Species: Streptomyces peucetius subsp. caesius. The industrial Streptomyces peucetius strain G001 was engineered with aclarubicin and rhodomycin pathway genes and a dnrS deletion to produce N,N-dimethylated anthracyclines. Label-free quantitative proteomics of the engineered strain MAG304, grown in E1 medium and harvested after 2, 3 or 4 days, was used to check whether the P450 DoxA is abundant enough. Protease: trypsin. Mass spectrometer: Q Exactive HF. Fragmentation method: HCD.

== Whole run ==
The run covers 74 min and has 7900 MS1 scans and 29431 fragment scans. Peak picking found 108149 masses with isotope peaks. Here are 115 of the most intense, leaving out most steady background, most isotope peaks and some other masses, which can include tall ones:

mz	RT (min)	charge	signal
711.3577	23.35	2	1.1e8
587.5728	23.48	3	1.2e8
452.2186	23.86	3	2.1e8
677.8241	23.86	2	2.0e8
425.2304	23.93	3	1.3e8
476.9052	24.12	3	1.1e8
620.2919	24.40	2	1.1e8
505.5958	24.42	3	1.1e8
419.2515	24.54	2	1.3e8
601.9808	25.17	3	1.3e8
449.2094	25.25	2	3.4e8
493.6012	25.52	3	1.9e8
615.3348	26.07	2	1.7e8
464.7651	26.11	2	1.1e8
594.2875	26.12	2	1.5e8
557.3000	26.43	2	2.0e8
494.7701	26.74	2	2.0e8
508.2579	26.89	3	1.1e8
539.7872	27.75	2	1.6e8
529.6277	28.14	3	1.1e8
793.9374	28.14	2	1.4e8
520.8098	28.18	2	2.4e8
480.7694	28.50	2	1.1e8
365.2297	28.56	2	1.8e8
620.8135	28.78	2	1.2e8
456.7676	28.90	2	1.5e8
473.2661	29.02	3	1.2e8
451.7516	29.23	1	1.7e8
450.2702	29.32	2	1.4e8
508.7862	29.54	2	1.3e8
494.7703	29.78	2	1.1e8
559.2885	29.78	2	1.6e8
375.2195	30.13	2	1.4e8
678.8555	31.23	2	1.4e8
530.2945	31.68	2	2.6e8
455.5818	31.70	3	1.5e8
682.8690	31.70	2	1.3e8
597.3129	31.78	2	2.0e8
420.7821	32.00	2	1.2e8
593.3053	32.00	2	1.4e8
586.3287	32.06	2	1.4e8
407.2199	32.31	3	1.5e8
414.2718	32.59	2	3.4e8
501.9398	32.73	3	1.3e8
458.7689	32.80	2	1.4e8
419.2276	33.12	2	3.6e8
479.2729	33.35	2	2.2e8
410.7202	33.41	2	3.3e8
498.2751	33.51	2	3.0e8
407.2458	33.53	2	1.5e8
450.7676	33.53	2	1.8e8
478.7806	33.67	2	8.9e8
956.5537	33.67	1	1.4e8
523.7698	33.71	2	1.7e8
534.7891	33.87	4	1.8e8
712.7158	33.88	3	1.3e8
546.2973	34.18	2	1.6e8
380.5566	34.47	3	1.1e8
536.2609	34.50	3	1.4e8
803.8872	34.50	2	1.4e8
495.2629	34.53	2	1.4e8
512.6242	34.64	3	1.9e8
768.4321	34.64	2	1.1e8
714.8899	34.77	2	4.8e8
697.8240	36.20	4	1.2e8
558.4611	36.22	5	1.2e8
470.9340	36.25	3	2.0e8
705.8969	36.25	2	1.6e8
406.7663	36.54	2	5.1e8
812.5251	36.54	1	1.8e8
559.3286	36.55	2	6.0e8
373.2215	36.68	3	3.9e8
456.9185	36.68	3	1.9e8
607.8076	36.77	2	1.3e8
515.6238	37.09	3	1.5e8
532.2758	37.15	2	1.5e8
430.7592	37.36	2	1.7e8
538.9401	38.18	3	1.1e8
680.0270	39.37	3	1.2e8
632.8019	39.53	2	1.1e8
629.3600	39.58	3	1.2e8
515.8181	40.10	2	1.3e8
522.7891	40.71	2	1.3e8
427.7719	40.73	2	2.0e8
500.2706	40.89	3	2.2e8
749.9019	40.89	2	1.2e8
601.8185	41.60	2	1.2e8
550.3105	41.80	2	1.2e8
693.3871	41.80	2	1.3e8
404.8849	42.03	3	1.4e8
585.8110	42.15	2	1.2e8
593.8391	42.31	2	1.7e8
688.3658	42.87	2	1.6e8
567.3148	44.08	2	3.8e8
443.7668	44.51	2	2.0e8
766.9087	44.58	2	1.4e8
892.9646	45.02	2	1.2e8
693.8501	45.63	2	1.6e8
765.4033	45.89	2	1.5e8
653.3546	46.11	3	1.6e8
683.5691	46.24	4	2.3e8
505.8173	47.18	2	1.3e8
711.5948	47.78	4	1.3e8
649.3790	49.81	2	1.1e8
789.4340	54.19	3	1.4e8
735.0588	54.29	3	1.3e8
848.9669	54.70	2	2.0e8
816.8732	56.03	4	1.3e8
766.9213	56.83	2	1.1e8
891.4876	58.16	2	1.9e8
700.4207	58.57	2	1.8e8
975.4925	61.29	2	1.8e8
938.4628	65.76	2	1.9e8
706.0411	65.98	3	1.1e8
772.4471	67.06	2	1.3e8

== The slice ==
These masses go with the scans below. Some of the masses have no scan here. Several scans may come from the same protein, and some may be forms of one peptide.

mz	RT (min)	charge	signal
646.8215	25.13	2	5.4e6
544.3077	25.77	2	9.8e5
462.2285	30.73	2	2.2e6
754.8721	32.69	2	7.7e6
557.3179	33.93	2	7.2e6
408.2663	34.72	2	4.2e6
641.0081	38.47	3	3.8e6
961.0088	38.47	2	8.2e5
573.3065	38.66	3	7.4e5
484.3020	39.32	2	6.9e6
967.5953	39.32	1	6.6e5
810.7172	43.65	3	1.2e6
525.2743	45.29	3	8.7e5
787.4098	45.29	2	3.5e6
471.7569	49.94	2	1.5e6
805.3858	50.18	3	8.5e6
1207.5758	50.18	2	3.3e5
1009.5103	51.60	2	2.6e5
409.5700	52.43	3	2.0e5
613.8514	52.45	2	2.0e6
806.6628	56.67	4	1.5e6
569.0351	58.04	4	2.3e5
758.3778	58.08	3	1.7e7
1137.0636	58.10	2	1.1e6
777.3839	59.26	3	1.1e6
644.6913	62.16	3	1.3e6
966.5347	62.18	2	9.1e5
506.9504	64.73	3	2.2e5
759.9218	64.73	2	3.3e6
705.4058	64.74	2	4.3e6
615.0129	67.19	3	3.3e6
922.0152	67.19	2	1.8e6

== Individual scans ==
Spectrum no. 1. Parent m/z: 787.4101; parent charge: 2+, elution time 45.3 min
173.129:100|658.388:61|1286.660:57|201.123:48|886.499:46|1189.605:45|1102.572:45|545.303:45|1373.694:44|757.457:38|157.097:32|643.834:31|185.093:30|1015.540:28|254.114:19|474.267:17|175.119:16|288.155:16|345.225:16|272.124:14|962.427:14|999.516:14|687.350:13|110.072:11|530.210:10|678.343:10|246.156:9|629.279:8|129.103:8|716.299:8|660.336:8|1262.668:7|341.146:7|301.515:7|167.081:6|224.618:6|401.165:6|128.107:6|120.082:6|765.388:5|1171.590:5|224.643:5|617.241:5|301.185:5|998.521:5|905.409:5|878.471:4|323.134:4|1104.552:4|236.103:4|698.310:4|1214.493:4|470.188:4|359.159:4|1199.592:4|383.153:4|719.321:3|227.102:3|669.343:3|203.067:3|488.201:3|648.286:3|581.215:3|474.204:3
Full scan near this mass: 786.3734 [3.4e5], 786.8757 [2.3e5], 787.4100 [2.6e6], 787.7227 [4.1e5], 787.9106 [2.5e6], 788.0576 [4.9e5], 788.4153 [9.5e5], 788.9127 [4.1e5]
Shortlist:
- TVSPSSEEVLAEVAR, confident
Peak annotations: y1 (175.119), y2 (246.156), y3 (345.225), y4 (474.267), y5 (545.303), y6 (658.388), y7 (757.457), y8 (886.499), y9 (1015.540), y10 (1102.572), y11 (1189.605), y12 (1286.660), y12²⁺ (643.834), y13 (1373.694), y13²⁺ (687.350), b2 (201.123), b3 (288.155), y9-NH3 (998.521), y11-H2O (1171.590), y13-H2O²⁺ (678.343), a2 (173.129), internal SP-CO (157.097), internal SP-H2O (167.081), internal SP (185.093), internal SPS-H2O (254.114), internal SPS (272.124), internal SPSS (359.159), internal PSSE (401.165), internal PSSEE (530.210), internal PSSEEV (629.279)

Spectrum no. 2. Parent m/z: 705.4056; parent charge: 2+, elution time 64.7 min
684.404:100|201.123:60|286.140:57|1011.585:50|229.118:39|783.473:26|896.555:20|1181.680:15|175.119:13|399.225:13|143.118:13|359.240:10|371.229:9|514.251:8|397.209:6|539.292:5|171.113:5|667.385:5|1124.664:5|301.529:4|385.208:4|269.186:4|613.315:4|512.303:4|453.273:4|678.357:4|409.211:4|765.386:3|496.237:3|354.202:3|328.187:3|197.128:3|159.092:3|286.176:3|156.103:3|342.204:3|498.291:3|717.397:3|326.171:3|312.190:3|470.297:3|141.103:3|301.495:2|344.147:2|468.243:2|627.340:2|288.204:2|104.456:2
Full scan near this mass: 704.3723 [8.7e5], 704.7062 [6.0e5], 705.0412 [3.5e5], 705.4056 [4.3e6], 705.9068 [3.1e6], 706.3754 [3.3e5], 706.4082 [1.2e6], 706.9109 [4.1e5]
Shortlist:
- DIGIDLVPVEALR, confident
Source protein: Anthranilate phosphoribosyltransferase (trpD, A0ABY6I760)
Peak annotations: y1 (175.119), y2 (288.204), y3 (359.240), y6 (684.404), y7 (783.473), y8 (896.555), y9 (1011.585), y10 (1124.664), y11 (1181.680), b2 (229.118), b3 (286.140), b4 (399.225), b5 (514.251), b6 (627.340), b5-H2O (496.237), a2 (201.123), a4 (371.229), internal IG-CO (143.118), internal IG (171.113), internal VP (197.128), internal PVE (326.171), internal DLV (328.187), internal IDL (342.204), internal PVEA (397.209)

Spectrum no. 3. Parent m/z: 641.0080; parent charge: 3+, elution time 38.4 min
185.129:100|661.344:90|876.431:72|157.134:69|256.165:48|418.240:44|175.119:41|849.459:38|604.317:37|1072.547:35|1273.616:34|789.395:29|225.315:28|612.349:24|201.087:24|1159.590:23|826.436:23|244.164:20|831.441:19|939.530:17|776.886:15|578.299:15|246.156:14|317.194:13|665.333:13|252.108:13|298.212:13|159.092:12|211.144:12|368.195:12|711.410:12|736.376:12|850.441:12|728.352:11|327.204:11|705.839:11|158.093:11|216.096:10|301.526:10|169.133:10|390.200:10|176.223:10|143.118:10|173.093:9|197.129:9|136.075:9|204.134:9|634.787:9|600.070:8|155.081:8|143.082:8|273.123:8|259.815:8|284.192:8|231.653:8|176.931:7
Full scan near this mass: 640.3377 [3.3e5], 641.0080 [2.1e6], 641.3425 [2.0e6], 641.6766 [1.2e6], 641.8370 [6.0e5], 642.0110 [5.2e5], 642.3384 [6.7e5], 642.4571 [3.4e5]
Shortlist:
- IAALAAHNSPVSQGWTAAR, confident
Peak annotations: y1 (175.119), y2 (246.156), y3 (317.194), y4 (418.240), y5 (604.317), y6 (661.344), y7 (789.395), y8 (876.431), y10 (1072.547), y11 (1159.590), y12 (1273.616), y13²⁺ (705.839), y15²⁺ (776.886), b2 (185.129), b3 (256.165), b9 (849.459), y1-NH3 (158.093), b9-H2O (831.441), a2 (157.134), internal AA (143.082), internal TA-H2O (155.081), internal PV-CO (169.133), internal TA (173.093), internal PV (197.129), internal SQ (216.096), internal HN (252.108), internal AALA (327.204), imm. W (159.092)

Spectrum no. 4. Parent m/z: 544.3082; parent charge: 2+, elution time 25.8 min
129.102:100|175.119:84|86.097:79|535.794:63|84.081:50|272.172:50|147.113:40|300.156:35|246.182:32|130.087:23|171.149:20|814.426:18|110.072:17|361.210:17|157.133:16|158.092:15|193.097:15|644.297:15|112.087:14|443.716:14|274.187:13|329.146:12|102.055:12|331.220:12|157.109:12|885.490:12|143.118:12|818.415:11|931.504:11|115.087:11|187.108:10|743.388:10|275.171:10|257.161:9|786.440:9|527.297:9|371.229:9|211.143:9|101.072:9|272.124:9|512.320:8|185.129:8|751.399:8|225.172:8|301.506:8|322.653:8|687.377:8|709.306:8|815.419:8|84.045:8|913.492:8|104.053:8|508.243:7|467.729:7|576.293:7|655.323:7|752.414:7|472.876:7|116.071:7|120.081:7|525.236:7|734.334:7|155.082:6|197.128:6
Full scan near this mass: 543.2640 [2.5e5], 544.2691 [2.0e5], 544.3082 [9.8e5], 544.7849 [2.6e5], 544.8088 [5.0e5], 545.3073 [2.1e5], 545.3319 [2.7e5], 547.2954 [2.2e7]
Shortlist:
- RLIEC[+57.0215]AAVR, confident
Peak annotations: y1 (175.119), y2 (274.187), y5 (576.293), y7 (818.415), y8 (931.504), b4 (512.320), b6 (743.388), b7 (814.426), b8 (913.492), y1-H2O (157.109), y1-NH3 (158.092), y2-NH3 (257.161), b5-NH3 (655.323), precursor-NH3²⁺ (535.794), imm. E-H2O (84.045), imm. L/I (86.097), imm. E (102.055), imm. R-NH3 (112.087)

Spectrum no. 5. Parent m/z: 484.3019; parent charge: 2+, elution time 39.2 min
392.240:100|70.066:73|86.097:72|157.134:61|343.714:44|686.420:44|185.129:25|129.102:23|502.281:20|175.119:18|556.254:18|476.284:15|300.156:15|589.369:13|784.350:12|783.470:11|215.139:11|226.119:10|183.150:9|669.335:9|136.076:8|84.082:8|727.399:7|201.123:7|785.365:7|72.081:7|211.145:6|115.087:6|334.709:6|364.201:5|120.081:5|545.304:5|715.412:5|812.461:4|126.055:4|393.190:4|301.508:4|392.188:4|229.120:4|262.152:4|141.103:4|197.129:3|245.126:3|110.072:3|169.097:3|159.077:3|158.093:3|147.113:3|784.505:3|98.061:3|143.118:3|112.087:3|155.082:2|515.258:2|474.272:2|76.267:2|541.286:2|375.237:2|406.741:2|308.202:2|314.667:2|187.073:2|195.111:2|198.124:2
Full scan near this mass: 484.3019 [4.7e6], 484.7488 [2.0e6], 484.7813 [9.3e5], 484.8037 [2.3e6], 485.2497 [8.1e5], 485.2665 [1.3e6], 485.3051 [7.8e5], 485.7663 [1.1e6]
Shortlist:
- IAPPLTISR, confident
Peak annotations: y1 (175.119), y2 (262.152), y3 (375.237), y4 (476.284), y5 (589.369), y6 (686.420), y6²⁺ (343.714), y7 (783.470), y7²⁺ (392.240), b2 (185.129), y1-NH3 (158.093), y2-NH3 (245.126), y6-H2O²⁺ (334.709), a2 (157.134), internal AP-CO (141.103), internal AP (169.097), internal PL-CO (183.150), internal PP (195.111), internal LT-H2O (197.129), internal IS (201.123), internal PL (211.145), internal LT (215.139), imm. P (70.066), imm. L/I (86.097), imm. R-NH3 (112.087)

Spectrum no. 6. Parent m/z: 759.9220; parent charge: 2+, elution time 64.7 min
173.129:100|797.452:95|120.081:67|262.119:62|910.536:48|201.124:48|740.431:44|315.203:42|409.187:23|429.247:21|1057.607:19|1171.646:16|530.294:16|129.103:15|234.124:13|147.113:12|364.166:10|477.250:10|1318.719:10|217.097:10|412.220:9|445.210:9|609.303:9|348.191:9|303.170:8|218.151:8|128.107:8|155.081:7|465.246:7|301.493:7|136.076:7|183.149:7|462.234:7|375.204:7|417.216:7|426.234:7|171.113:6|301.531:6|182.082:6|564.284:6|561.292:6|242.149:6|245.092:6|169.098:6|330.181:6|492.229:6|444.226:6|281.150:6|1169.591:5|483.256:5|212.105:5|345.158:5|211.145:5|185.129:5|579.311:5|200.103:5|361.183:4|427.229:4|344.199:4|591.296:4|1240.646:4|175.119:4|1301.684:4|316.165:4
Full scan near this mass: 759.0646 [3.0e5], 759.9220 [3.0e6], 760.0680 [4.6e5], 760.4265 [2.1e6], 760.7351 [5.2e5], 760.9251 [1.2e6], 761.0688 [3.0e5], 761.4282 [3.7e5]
Shortlist:
- TVFNFLGPLTNPAK, confident
Source protein: Anthranilate phosphoribosyltransferase (trpD, A0ABY6I760)
Peak annotations: y1 (147.113), y2 (218.151), y3 (315.203), y4 (429.247), y5 (530.294), y7 (740.431), y8 (797.452), y9 (910.536), y10 (1057.607), y11 (1171.646), y12 (1318.719), b2 (201.124), b3 (348.191), b4 (462.234), b5 (609.303), b12 (1301.684), y1-H2O (129.103), y4-NH3 (412.220), b3-H2O (330.181), b4-H2O (444.226), b4-NH3 (445.210), b5-H2O (591.296), a2 (173.129), internal GP (155.081), internal PA (169.098), internal LG (171.113), internal PL-CO (183.149), internal PL (211.145), internal NP (212.105), internal FN-CO (234.124), internal FN (262.119), internal NFL (375.204), internal FNF (409.187), internal PLTN (426.234), imm. F (120.081)

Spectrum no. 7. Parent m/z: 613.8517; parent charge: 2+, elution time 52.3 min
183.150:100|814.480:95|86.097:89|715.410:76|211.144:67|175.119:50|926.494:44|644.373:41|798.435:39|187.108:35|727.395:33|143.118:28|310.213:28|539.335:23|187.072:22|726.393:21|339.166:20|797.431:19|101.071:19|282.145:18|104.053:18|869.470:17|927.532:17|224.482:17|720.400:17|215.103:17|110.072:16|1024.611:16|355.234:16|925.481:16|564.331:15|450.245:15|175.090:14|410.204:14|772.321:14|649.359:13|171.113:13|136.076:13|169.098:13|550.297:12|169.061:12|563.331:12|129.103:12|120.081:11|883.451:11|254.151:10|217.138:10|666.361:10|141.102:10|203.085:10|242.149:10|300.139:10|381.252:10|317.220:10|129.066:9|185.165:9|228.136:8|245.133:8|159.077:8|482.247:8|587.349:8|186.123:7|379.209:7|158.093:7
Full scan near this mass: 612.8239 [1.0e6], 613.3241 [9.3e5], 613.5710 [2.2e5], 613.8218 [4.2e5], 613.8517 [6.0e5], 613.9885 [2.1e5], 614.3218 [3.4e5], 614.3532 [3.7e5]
Shortlist:
- MAPIVAGVLAER, confident
Source protein: Anthranilate phosphoribosyltransferase (trpD, A0ABY6I760)
Peak annotations: y1 (175.119), y5 (587.349), y6 (644.373), y7 (715.410), y8 (814.480), y10 (1024.611), b2 (203.085), b3 (300.139), y1-NH3 (158.093), a2 (175.090), internal VAG (228.136), internal PIV (310.213), internal APIV (381.252), imm. L/I (86.097), imm. M (104.053)
Looks chimeric with: EGLGAAYLAGFR/2 at m/z 612.82, with b2 (187.072), y3 (379.209), y4 (450.245), y5 (563.331), y6 (726.393), y7 (797.431)

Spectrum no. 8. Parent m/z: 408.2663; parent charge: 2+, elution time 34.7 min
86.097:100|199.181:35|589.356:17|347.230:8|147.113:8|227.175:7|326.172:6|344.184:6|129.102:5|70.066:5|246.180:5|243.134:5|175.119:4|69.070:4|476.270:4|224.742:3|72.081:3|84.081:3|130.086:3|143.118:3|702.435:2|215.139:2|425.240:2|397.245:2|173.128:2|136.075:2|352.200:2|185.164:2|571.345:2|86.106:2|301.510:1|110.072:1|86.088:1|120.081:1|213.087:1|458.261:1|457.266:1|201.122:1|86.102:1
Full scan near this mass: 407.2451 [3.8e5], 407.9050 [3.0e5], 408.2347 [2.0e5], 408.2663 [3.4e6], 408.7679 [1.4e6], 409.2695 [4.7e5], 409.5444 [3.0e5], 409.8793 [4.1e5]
Shortlist:
- IILETVK, confident
Peak annotations: y1 (147.113), y2 (246.180), y3 (347.230), y4 (476.270), y5 (589.356), y6 (702.435), b2 (227.175), y1-H2O (129.102), y1-NH3 (130.086), y4-H2O (458.261), y5-H2O (571.345), a2 (199.181), internal TV-CO (173.128), internal TV (201.122), internal LE-CO (215.139), internal LE (243.134), internal LET-H2O (326.172), internal LET (344.184), internal ILET (457.266), imm. V (72.081), imm. K-NH3 (84.081), imm. L/I (86.097)

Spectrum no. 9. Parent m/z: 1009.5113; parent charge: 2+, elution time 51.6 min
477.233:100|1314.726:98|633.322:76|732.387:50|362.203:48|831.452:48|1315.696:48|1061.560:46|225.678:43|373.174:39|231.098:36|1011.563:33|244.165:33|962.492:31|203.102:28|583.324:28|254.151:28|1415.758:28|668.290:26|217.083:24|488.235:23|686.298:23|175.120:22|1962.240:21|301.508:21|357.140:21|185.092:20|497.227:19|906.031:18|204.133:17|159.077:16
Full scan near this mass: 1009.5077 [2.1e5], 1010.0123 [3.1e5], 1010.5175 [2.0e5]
Shortlist:
- TESGLDTPGVVMVVGVN[+0.9840]GTGK, confident
Peak annotations: y2 (204.133), y4 (362.203), y5 (477.233), y7 (633.322), y8 (732.387), y9 (831.452), y10 (962.492), y11 (1061.560), y14 (1314.726), y15 (1415.758), b2 (231.098), b5 (488.235), b4-H2O (357.140), b7-H2O (686.298), a2 (203.102), internal GT (159.077), internal ES (217.083), internal PGV (254.151), internal SGLD (373.174), internal PGVVMV (583.324)

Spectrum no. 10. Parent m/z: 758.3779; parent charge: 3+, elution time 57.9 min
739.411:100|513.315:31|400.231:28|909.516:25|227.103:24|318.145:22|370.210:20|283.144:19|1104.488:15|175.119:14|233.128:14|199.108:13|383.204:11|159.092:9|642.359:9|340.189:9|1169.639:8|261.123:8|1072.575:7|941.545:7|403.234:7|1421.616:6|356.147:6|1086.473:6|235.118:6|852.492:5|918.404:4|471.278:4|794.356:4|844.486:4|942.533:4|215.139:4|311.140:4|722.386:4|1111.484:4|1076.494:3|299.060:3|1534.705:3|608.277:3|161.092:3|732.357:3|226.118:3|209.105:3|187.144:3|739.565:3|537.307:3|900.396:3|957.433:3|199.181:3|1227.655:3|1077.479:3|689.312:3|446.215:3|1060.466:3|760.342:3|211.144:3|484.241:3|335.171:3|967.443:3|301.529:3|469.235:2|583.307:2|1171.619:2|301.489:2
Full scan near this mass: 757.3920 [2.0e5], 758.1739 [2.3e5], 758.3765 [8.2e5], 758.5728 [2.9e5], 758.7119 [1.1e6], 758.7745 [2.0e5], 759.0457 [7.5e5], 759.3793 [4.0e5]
Shortlist:
- FYGSPHAGTWPYGLPELPGAR, confident
Peak annotations: y1 (175.119), y4 (400.231), y5 (513.315), y6 (642.359), y7 (739.411), y7²⁺ (370.210), y8 (852.492), y9 (909.516), y10 (1072.575), y11 (1169.639), b2 (311.140), b6 (689.312), b7 (760.342), b9 (918.404), b10 (1104.488), b13 (1421.616), b14 (1534.705), y4-NH3 (383.204), y7-NH3 (722.386), b9-H2O (900.396), b10-H2O (1086.473), a2 (283.144), a10 (1076.494), internal PE-CO (199.108), internal HA (209.105), internal LP (211.144), internal PGA (226.118), internal PE (227.103), internal PY-CO (233.128), internal PH (235.118), internal PY (261.123), internal PYG (318.145), internal LPE (340.189), imm. W (159.092)

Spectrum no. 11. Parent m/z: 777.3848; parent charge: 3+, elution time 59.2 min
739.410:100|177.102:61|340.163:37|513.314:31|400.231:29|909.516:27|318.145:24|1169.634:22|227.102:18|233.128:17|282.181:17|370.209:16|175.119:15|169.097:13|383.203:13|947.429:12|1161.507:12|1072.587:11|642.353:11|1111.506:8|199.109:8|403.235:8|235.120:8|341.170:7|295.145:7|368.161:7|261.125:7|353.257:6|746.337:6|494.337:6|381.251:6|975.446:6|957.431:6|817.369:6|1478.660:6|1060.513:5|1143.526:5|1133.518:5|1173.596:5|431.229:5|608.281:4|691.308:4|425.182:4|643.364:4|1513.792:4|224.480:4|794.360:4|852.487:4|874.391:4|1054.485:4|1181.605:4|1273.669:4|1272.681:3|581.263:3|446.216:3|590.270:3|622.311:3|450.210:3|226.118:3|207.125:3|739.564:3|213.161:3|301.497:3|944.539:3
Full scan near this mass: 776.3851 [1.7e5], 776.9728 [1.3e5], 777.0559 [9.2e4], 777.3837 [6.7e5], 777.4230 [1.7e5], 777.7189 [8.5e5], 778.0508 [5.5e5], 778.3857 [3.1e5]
Relative to scan 10, this peptide measures about 57.02 Da heavier. Recurring here: scan 10's y5, y6, y7, y7²⁺, y8, y9, y10 and y11. Moved by the same mass: that scan's b2 to 368.161, b6 to 746.337, b7 to 817.369, b9 to 975.446, b10 to 1161.507.
Shortlist:
- [+57.0215]-FYGSPHAGTWPYGLPELPGAR, leaning
Peak annotations: y1 (175.119), y4 (400.231), y5 (513.314), y6 (642.353), y7 (739.410), y7²⁺ (370.209), y8 (852.487), y9 (909.516), y10 (1072.587), y11 (1169.634), y14 (1513.792), b2 (368.161), b3 (425.182), b6 (746.337), b7 (817.369), b8 (874.391), b9 (975.446), b10 (1161.507), b10²⁺ (581.263), b13 (1478.660), y4-NH3 (383.203), b9-H2O (957.431), a1 (177.102), a2 (340.163), a10 (1133.518), internal PE-CO (199.109), internal PH-CO (207.125), internal PGA (226.118), internal PE (227.102), internal PY-CO (233.128), internal PH (235.120), internal PY (261.125), internal PYG (318.145), internal PYGL (431.229)

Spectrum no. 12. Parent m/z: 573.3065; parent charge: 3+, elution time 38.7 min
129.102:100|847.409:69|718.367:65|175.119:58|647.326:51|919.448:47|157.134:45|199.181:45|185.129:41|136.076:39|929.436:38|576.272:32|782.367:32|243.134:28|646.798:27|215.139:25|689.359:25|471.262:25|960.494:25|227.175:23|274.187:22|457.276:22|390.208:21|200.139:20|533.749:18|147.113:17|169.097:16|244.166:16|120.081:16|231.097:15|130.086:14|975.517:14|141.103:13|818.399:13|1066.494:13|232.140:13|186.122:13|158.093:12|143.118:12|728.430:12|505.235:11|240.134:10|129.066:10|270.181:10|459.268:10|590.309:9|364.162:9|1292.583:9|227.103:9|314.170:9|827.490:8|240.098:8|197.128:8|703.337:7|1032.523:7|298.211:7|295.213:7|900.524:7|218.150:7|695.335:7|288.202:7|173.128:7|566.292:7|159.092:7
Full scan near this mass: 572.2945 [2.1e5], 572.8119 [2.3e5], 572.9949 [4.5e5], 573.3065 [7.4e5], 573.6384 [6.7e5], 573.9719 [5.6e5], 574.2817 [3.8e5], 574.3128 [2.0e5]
Shortlist:
- AKLLPEHFSEYEVR, fairly confident
Peak annotations: y1 (175.119), y2 (274.187), y4 (566.292), y5 (695.335), y6 (782.367), y7 (929.436), y8 (1066.494), y8²⁺ (533.749), y10 (1292.583), y10²⁺ (646.798), y11²⁺ (703.337), b2 (200.139), y1-NH3 (158.093), b3-H2O (295.213), internal PEH (364.162), imm. F (120.081), imm. Y (136.076)

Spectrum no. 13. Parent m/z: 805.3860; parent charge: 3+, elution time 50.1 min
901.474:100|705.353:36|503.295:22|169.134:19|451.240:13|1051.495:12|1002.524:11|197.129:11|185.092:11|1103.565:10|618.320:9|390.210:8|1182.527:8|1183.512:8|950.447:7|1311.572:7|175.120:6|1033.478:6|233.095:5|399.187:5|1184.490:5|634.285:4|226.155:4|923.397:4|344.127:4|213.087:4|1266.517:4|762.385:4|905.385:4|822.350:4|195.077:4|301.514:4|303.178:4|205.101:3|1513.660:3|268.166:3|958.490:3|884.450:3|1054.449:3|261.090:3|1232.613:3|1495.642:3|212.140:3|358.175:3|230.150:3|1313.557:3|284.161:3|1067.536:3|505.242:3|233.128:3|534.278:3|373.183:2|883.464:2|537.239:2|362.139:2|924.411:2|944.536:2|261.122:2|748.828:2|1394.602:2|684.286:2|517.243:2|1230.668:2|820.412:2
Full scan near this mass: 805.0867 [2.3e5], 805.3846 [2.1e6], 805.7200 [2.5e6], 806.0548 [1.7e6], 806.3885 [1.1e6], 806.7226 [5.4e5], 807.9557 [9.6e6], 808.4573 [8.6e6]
Shortlist:
- KPPYFEGMTMETTP[+15.9949]VADISGAR, confident
Peak annotations: y1 (175.120), y3 (303.178), y4 (390.210), y5 (503.295), y6 (618.320), y9 (901.474), y9²⁺ (451.240), y10 (1002.524), y11 (1103.565), y12 (1232.613), b2 (226.155), b6 (762.385), b8 (950.447), b9 (1051.495), b10 (1182.527), b11 (1311.572), b13 (1513.660), y4-NH3 (373.183), y9-H2O (883.464), y9-NH3 (884.450), b9-H2O (1033.478), b9-H2O²⁺ (517.243), b12-H2O (1394.602), b13-H2O (1495.642), b13-NH3²⁺ (748.828), internal MT-CO (205.101), internal MT (233.095), internal PY-CO (233.128), internal ME (261.090), internal PY (261.122), internal P[+15.9949]VA (284.161), internal TME-H2O (344.127), internal PPY (358.175), internal TME (362.139), internal P[+15.9949]VAD (399.187), internal PPYF (505.242), internal PPYFE (634.285)

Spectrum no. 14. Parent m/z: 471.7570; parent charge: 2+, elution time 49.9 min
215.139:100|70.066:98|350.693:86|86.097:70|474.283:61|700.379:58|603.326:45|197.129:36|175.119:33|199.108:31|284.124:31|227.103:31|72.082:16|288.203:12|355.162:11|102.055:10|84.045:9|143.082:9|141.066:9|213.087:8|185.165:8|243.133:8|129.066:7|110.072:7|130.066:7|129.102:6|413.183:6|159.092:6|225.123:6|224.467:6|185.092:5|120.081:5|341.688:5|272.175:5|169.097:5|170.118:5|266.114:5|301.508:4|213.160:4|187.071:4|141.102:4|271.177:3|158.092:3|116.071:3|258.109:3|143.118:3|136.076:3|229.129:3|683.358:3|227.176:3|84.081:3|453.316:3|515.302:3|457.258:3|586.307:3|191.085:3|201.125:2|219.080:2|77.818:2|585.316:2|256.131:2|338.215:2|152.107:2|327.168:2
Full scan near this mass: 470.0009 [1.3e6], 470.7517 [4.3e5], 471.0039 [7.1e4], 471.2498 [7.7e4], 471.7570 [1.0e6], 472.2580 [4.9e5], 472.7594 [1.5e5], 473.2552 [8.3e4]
Shortlist:
- ELPEWLR, confident
Peak annotations: y1 (175.119), y2 (288.203), y3 (474.283), y4 (603.326), y5 (700.379), y5²⁺ (350.693), b2 (243.133), y1-NH3 (158.092), y2-NH3 (271.177), y3-NH3 (457.258), y4-H2O (585.316), y5-NH3 (683.358), y5-H2O²⁺ (341.688), b2-H2O (225.123), a1 (102.055), a2 (215.139), internal PE-CO (199.108), internal PE (227.103), internal PEW (413.183), imm. P (70.066), imm. E-H2O (84.045), imm. L/I (86.097), imm. W (159.092)

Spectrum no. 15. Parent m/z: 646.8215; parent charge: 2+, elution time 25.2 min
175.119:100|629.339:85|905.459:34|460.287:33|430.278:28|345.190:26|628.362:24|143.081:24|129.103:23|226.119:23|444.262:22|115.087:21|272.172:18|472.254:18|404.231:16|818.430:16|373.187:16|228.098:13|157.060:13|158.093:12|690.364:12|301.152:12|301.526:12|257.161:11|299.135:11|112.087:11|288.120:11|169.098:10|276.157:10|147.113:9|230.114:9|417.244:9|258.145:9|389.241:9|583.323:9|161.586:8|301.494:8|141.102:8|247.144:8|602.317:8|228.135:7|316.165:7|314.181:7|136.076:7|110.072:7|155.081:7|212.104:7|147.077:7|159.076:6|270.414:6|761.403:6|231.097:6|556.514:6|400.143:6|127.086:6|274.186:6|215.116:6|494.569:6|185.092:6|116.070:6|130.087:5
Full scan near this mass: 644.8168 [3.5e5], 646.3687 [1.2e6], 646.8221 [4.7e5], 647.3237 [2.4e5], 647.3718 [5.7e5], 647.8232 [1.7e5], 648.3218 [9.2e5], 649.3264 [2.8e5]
Shortlist:
- AASSASGASDVLEK, confident
Source protein: Anthranilate phosphoribosyltransferase (trpD, A0ABY6I760)
Peak annotations: y1 (147.113), y2 (276.157), y3 (389.241), y6 (690.364), y7 (761.403), y8 (818.430), y9 (905.459), b2 (143.081), b3 (230.114), y1-H2O (129.103), y1-NH3 (130.087), y2-H2O (258.145), b3-H2O (212.104), b4-H2O (299.135), a2 (115.087)

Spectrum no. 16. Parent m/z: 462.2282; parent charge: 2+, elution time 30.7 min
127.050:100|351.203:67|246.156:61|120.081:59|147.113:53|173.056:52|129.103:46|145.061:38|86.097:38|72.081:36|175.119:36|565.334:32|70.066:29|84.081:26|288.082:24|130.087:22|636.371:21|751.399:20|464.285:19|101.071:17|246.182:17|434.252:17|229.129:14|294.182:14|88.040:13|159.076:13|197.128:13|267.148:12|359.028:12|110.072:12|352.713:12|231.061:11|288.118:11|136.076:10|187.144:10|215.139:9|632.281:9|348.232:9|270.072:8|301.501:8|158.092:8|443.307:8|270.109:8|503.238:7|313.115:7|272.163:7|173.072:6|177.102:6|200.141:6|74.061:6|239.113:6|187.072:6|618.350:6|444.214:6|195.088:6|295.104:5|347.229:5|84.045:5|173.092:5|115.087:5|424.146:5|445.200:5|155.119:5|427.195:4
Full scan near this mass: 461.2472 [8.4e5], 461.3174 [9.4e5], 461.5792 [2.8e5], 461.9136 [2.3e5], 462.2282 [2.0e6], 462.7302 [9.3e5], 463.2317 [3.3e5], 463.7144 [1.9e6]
Shortlist: unidentified

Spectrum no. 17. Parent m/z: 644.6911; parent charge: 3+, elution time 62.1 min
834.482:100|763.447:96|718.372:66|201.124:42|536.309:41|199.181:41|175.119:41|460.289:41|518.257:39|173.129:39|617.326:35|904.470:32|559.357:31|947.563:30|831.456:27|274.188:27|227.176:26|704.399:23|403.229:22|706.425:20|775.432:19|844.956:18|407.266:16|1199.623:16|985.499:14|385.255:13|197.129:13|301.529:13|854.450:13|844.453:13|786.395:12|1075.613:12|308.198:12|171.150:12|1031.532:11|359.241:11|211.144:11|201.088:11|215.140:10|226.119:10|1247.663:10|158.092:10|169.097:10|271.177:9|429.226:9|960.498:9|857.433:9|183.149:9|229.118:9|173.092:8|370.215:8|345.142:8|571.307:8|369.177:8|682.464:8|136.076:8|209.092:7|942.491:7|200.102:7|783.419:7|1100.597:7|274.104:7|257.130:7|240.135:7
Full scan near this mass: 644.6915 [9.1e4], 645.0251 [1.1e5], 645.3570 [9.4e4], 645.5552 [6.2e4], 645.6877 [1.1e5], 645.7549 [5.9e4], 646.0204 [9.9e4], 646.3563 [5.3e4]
Shortlist:
- ILSGEATNAQIAGFVTALR, confident
Source protein: Anthranilate phosphoribosyltransferase (trpD, A0ABY6I760)
Peak annotations: y1 (175.119), y3 (359.241), y4 (460.289), y5 (559.357), y6 (706.425), y7 (763.447), y8 (834.482), y9 (947.563), y10 (1075.613), b2 (227.176), b6 (571.307), b8 (786.395), b9 (857.433), b10 (985.499), y1-NH3 (158.092), y2-NH3 (271.177), y17-H2O²⁺ (844.453), a2 (199.181), internal AT (173.092), internal LS-CO (173.129), internal AQ (200.102), internal EA (201.088), internal LS (201.124), internal SGE (274.104), internal SGEA (345.142), y17-H2O²⁺ 13C (844.956)

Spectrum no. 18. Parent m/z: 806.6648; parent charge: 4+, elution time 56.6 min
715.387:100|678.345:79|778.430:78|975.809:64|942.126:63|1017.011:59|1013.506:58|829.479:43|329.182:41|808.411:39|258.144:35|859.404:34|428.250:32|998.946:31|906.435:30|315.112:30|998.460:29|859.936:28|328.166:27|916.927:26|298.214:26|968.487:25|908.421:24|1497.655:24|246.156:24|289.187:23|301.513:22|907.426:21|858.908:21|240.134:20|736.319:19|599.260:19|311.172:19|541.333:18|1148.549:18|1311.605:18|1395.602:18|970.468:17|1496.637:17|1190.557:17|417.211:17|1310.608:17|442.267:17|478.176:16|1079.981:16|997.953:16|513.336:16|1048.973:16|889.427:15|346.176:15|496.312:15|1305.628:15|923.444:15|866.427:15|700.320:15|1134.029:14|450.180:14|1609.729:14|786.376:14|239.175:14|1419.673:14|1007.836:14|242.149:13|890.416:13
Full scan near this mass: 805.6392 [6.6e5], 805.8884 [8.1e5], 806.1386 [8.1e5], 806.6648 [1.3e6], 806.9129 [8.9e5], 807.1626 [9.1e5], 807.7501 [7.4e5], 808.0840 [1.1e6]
Shortlist:
- ALLTGTTEGRTDYLDADLRDTDGILEQAAK as its M+1 isotope, fairly confident
Peak annotations: y3 (289.187), y8 (829.479), y13²⁺ (715.387), y15²⁺ (808.411), y26³⁺ (942.126), y27³⁺ (975.809), y28³⁺ (1013.506), b3 (298.214)

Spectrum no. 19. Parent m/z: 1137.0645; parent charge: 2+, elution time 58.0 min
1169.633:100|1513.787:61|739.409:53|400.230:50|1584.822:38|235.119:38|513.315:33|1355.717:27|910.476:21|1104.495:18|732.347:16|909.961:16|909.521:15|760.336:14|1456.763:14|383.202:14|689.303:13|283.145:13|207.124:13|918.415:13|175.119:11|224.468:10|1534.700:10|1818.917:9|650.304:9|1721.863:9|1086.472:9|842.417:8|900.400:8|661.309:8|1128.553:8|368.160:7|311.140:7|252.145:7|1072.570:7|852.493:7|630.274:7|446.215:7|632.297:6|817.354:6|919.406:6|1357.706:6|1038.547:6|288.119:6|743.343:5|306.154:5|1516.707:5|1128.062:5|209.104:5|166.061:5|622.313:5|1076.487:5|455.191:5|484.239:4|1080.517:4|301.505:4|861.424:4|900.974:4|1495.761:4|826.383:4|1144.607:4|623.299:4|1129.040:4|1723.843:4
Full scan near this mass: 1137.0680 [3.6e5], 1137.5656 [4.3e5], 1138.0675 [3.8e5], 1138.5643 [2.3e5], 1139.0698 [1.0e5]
The same neutral mass as scan 10, in a different charge state and at about the same time. The peaks in common include that scan's y1, y4, y5, y7, y8, y9, y10 and y11.
Shortlist:
- FYGSPHAGTWPYGLPELPGAR, confident
Peak annotations: y1 (175.119), y4 (400.230), y5 (513.315), y7 (739.409), y8 (852.493), y9 (909.521), y10 (1072.570), y11 (1169.633), y12 (1355.717), y13 (1456.763), y14 (1513.787), y15 (1584.822), y16 (1721.863), y17 (1818.917), y17²⁺ (909.961), b2 (311.140), b3 (368.160), b4 (455.191), b6 (689.303), b7 (760.336), b8 (817.354), b9 (918.415), b10 (1104.495), b14 (1534.700), y4-NH3 (383.202), y14-H2O (1495.761), y17-H2O²⁺ (900.974), b9-H2O (900.400), b10-H2O (1086.472), b14-H2O (1516.707), a2 (283.145), a6 (661.309), a7 (732.347), a10 (1076.487), precursor-H2O²⁺ (1128.062), precursor-NH3²⁺ (1128.553), internal PH-CO (207.124), internal HA (209.104), internal PH (235.119), internal PHA (306.154), internal PHAGTW (650.304)

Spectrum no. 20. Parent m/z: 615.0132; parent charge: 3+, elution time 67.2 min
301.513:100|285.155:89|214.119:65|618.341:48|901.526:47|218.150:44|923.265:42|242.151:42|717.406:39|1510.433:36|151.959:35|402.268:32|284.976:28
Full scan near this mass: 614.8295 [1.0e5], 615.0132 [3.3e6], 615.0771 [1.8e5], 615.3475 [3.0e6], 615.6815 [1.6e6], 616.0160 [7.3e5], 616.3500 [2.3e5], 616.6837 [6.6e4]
Shortlist:
- VNAVSTQ[+0.9840]IQALVTDALAK, tentative
- VNAVSTQIQ[+0.9840]ALVTDALAK, doubtful
- VNAVSTQIQALVTDALAK as its M+1 isotope, doubtful
Peak annotations under the best match: y2 (218.150), y4 (402.268), y6 (618.341), y7 (717.406), y9 (901.526), b2 (214.119), b3 (285.155)

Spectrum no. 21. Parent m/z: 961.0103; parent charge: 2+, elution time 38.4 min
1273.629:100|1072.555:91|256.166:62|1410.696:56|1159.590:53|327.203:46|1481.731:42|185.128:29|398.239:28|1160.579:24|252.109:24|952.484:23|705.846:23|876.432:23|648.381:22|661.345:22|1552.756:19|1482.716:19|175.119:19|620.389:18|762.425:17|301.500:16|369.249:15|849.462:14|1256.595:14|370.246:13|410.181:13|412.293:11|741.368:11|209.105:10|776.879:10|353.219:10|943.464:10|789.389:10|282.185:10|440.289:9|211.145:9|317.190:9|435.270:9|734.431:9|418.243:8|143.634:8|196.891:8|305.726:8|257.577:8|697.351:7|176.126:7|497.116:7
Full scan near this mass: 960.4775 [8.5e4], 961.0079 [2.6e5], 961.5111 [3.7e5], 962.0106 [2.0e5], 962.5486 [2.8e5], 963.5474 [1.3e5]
Same neutral mass as scan 3, at another charge and at about the same time. Shared peaks include scan 3's y6, y7, y8, y10, y11, y12, y13²⁺ and y15²⁺.
Shortlist:
- IAALAAHNSPVSQGWTAAR, confident
Peak annotations: y1 (175.119), y3 (317.190), y4 (418.243), y6 (661.345), y7 (789.389), y8 (876.432), y10 (1072.555), y11 (1159.590), y12 (1273.629), y13 (1410.696), y13²⁺ (705.846), y14 (1481.731), y14²⁺ (741.368), y15 (1552.756), y15²⁺ (776.879), b2 (185.128), b3 (256.166), b4 (369.249), b5 (440.289), b7 (648.381), b8 (762.425), b9 (849.462), y12-NH3 (1256.595), a5 (412.293), a7 (620.389), a8 (734.431), precursor-NH3²⁺ (952.484), internal AH (209.105), internal HN (252.109), internal AALA (327.203), internal AHNS (410.181)

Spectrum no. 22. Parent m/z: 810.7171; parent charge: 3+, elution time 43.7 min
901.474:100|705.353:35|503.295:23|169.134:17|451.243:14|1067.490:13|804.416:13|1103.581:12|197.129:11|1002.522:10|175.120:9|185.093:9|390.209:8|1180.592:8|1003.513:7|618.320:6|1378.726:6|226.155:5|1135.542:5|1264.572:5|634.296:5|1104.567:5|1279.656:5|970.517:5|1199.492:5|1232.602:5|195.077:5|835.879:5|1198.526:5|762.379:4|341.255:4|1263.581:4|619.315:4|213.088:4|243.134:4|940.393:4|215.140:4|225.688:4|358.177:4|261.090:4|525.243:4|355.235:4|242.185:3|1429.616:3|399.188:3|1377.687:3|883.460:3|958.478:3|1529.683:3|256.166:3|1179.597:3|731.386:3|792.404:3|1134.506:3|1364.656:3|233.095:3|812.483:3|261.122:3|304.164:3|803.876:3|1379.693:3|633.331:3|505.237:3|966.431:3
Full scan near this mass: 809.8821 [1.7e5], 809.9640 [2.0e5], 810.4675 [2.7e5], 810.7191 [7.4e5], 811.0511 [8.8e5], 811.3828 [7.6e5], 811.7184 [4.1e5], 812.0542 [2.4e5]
Relative to scan 13, this peptide measures about 15.99 Da heavier. Shared peaks include that scan's y4, y5, y6, y9, y9²⁺, y10, y11 and y12. Moved by the same mass: scan 13's b8 to 966.431, b9 to 1067.490, b10 to 1198.526, b13 to 1529.683.
Shortlist:
- KPPYFEGM[+15.9949]TMETTP[+15.9949]VADISGAR, confident
Peak annotations: y1 (175.120), y4 (390.209), y5 (503.295), y6 (618.320), y9 (901.474), y9²⁺ (451.243), y10 (1002.522), y11 (1103.581), y12 (1232.602), b2 (226.155), b5 (633.331), b6 (762.379), b8 (966.431), b9 (1067.490), b10 (1198.526), b13 (1529.683), y9-H2O (883.460), b9-H2O²⁺ (525.243), internal TM (233.095), internal ME (261.090), internal PY (261.122), internal PPY (358.177), internal P[+15.9949]VAD (399.188)

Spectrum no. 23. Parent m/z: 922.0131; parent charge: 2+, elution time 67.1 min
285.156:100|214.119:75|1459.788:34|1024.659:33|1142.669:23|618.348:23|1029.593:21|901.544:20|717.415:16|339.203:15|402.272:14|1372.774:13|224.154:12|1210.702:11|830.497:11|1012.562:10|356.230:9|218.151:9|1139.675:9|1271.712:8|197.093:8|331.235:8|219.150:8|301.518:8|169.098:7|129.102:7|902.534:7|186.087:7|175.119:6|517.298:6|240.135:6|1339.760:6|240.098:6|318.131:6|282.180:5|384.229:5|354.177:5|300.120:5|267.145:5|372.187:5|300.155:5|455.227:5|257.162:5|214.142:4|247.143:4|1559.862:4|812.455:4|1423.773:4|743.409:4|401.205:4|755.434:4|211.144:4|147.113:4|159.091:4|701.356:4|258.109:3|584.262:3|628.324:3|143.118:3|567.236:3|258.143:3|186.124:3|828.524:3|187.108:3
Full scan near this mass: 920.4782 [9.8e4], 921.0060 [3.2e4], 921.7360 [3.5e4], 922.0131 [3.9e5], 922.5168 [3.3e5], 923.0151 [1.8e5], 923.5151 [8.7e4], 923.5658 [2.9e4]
Shortlist:
- VNAVSTQ[+0.9840]IQALVTDALAK, confident
Peak annotations: y1 (147.113), y2 (218.151), y3 (331.235), y4 (402.272), y5 (517.298), y6 (618.348), y7 (717.415), y8 (830.497), y9 (901.544), y10 (1029.593), y11 (1142.669), y12 (1271.712), y13 (1372.774), y14 (1459.788), b2 (214.119), b3 (285.156), b4 (384.229), b7 (701.356), y1-H2O (129.102), y10-NH3 (1012.562), b2-NH3 (197.093), b3-H2O (267.145), a2 (186.124), a3 (257.162), a4 (356.230), internal VS-H2O (169.098), internal NA (186.087), internal VS (187.108), internal AVS-H2O (240.135), internal AVS (258.143), internal STQ[+0.9840]-H2O (300.120), internal DAL (300.155), internal STQ[+0.9840] (318.131), internal NAVS (372.187), internal TDAL (401.205)

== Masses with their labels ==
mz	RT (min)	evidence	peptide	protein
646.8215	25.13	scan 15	AASSASGASDVLEK	trpD
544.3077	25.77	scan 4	RLIEC[+57.0215]AAVR	-
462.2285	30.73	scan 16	unassigned	-
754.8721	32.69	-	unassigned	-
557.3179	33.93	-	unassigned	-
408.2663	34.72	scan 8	IILETVK	-
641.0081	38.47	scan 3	IAALAAHNSPVSQGWTAAR	-
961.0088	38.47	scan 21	IAALAAHNSPVSQGWTAAR	-
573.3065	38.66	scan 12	AKLLPEHFSEYEVR	-
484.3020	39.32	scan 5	IAPPLTISR	-
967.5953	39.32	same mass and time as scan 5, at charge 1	IAPPLTISR	-
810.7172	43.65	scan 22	KPPYFEGM[+15.9949]TMETTP[+15.9949]VADISGAR	-
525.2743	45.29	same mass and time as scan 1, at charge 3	TVSPSSEEVLAEVAR	-
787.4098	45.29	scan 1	TVSPSSEEVLAEVAR	-
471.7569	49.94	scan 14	ELPEWLR	-
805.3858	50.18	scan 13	KPPYFEGMTMETTP[+15.9949]VADISGAR	-
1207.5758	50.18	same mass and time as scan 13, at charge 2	KPPYFEGMTMETTP[+15.9949]VADISGAR	-
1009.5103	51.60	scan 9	TESGLDTPGVVMVVGVN[+0.9840]GTGK	-
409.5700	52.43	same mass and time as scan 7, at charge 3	MAPIVAGVLAER	trpD
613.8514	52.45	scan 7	MAPIVAGVLAER	trpD
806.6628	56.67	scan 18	ALLTGTTEGRTDYLDADLRDTDGILEQAAK as its M+1 isotope	-
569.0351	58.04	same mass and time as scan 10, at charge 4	FYGSPHAGTWPYGLPELPGAR	-
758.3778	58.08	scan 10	FYGSPHAGTWPYGLPELPGAR	-
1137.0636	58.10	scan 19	FYGSPHAGTWPYGLPELPGAR	-
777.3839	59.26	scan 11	[+57.0215]-FYGSPHAGTWPYGLPELPGAR (uncertain)	-
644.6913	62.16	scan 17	ILSGEATNAQIAGFVTALR	trpD
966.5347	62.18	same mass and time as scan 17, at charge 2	ILSGEATNAQIAGFVTALR	trpD
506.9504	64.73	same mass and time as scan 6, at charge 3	TVFNFLGPLTNPAK	trpD
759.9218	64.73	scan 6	TVFNFLGPLTNPAK	trpD
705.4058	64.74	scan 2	DIGIDLVPVEALR	trpD
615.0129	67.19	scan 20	VNAVSTQ[+0.9840]IQALVTDALAK (uncertain)	-
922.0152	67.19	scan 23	VNAVSTQ[+0.9840]IQALVTDALAK	-

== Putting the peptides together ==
- Scans 2, 6, 7, 15 and 17: 5 peptides of Anthranilate phosphoribosyltransferase (trpD, A0ABY6I760). These scans cover residues 42-60, 127-140, 187-200, 213-224 and 265-277 of its 354 residues.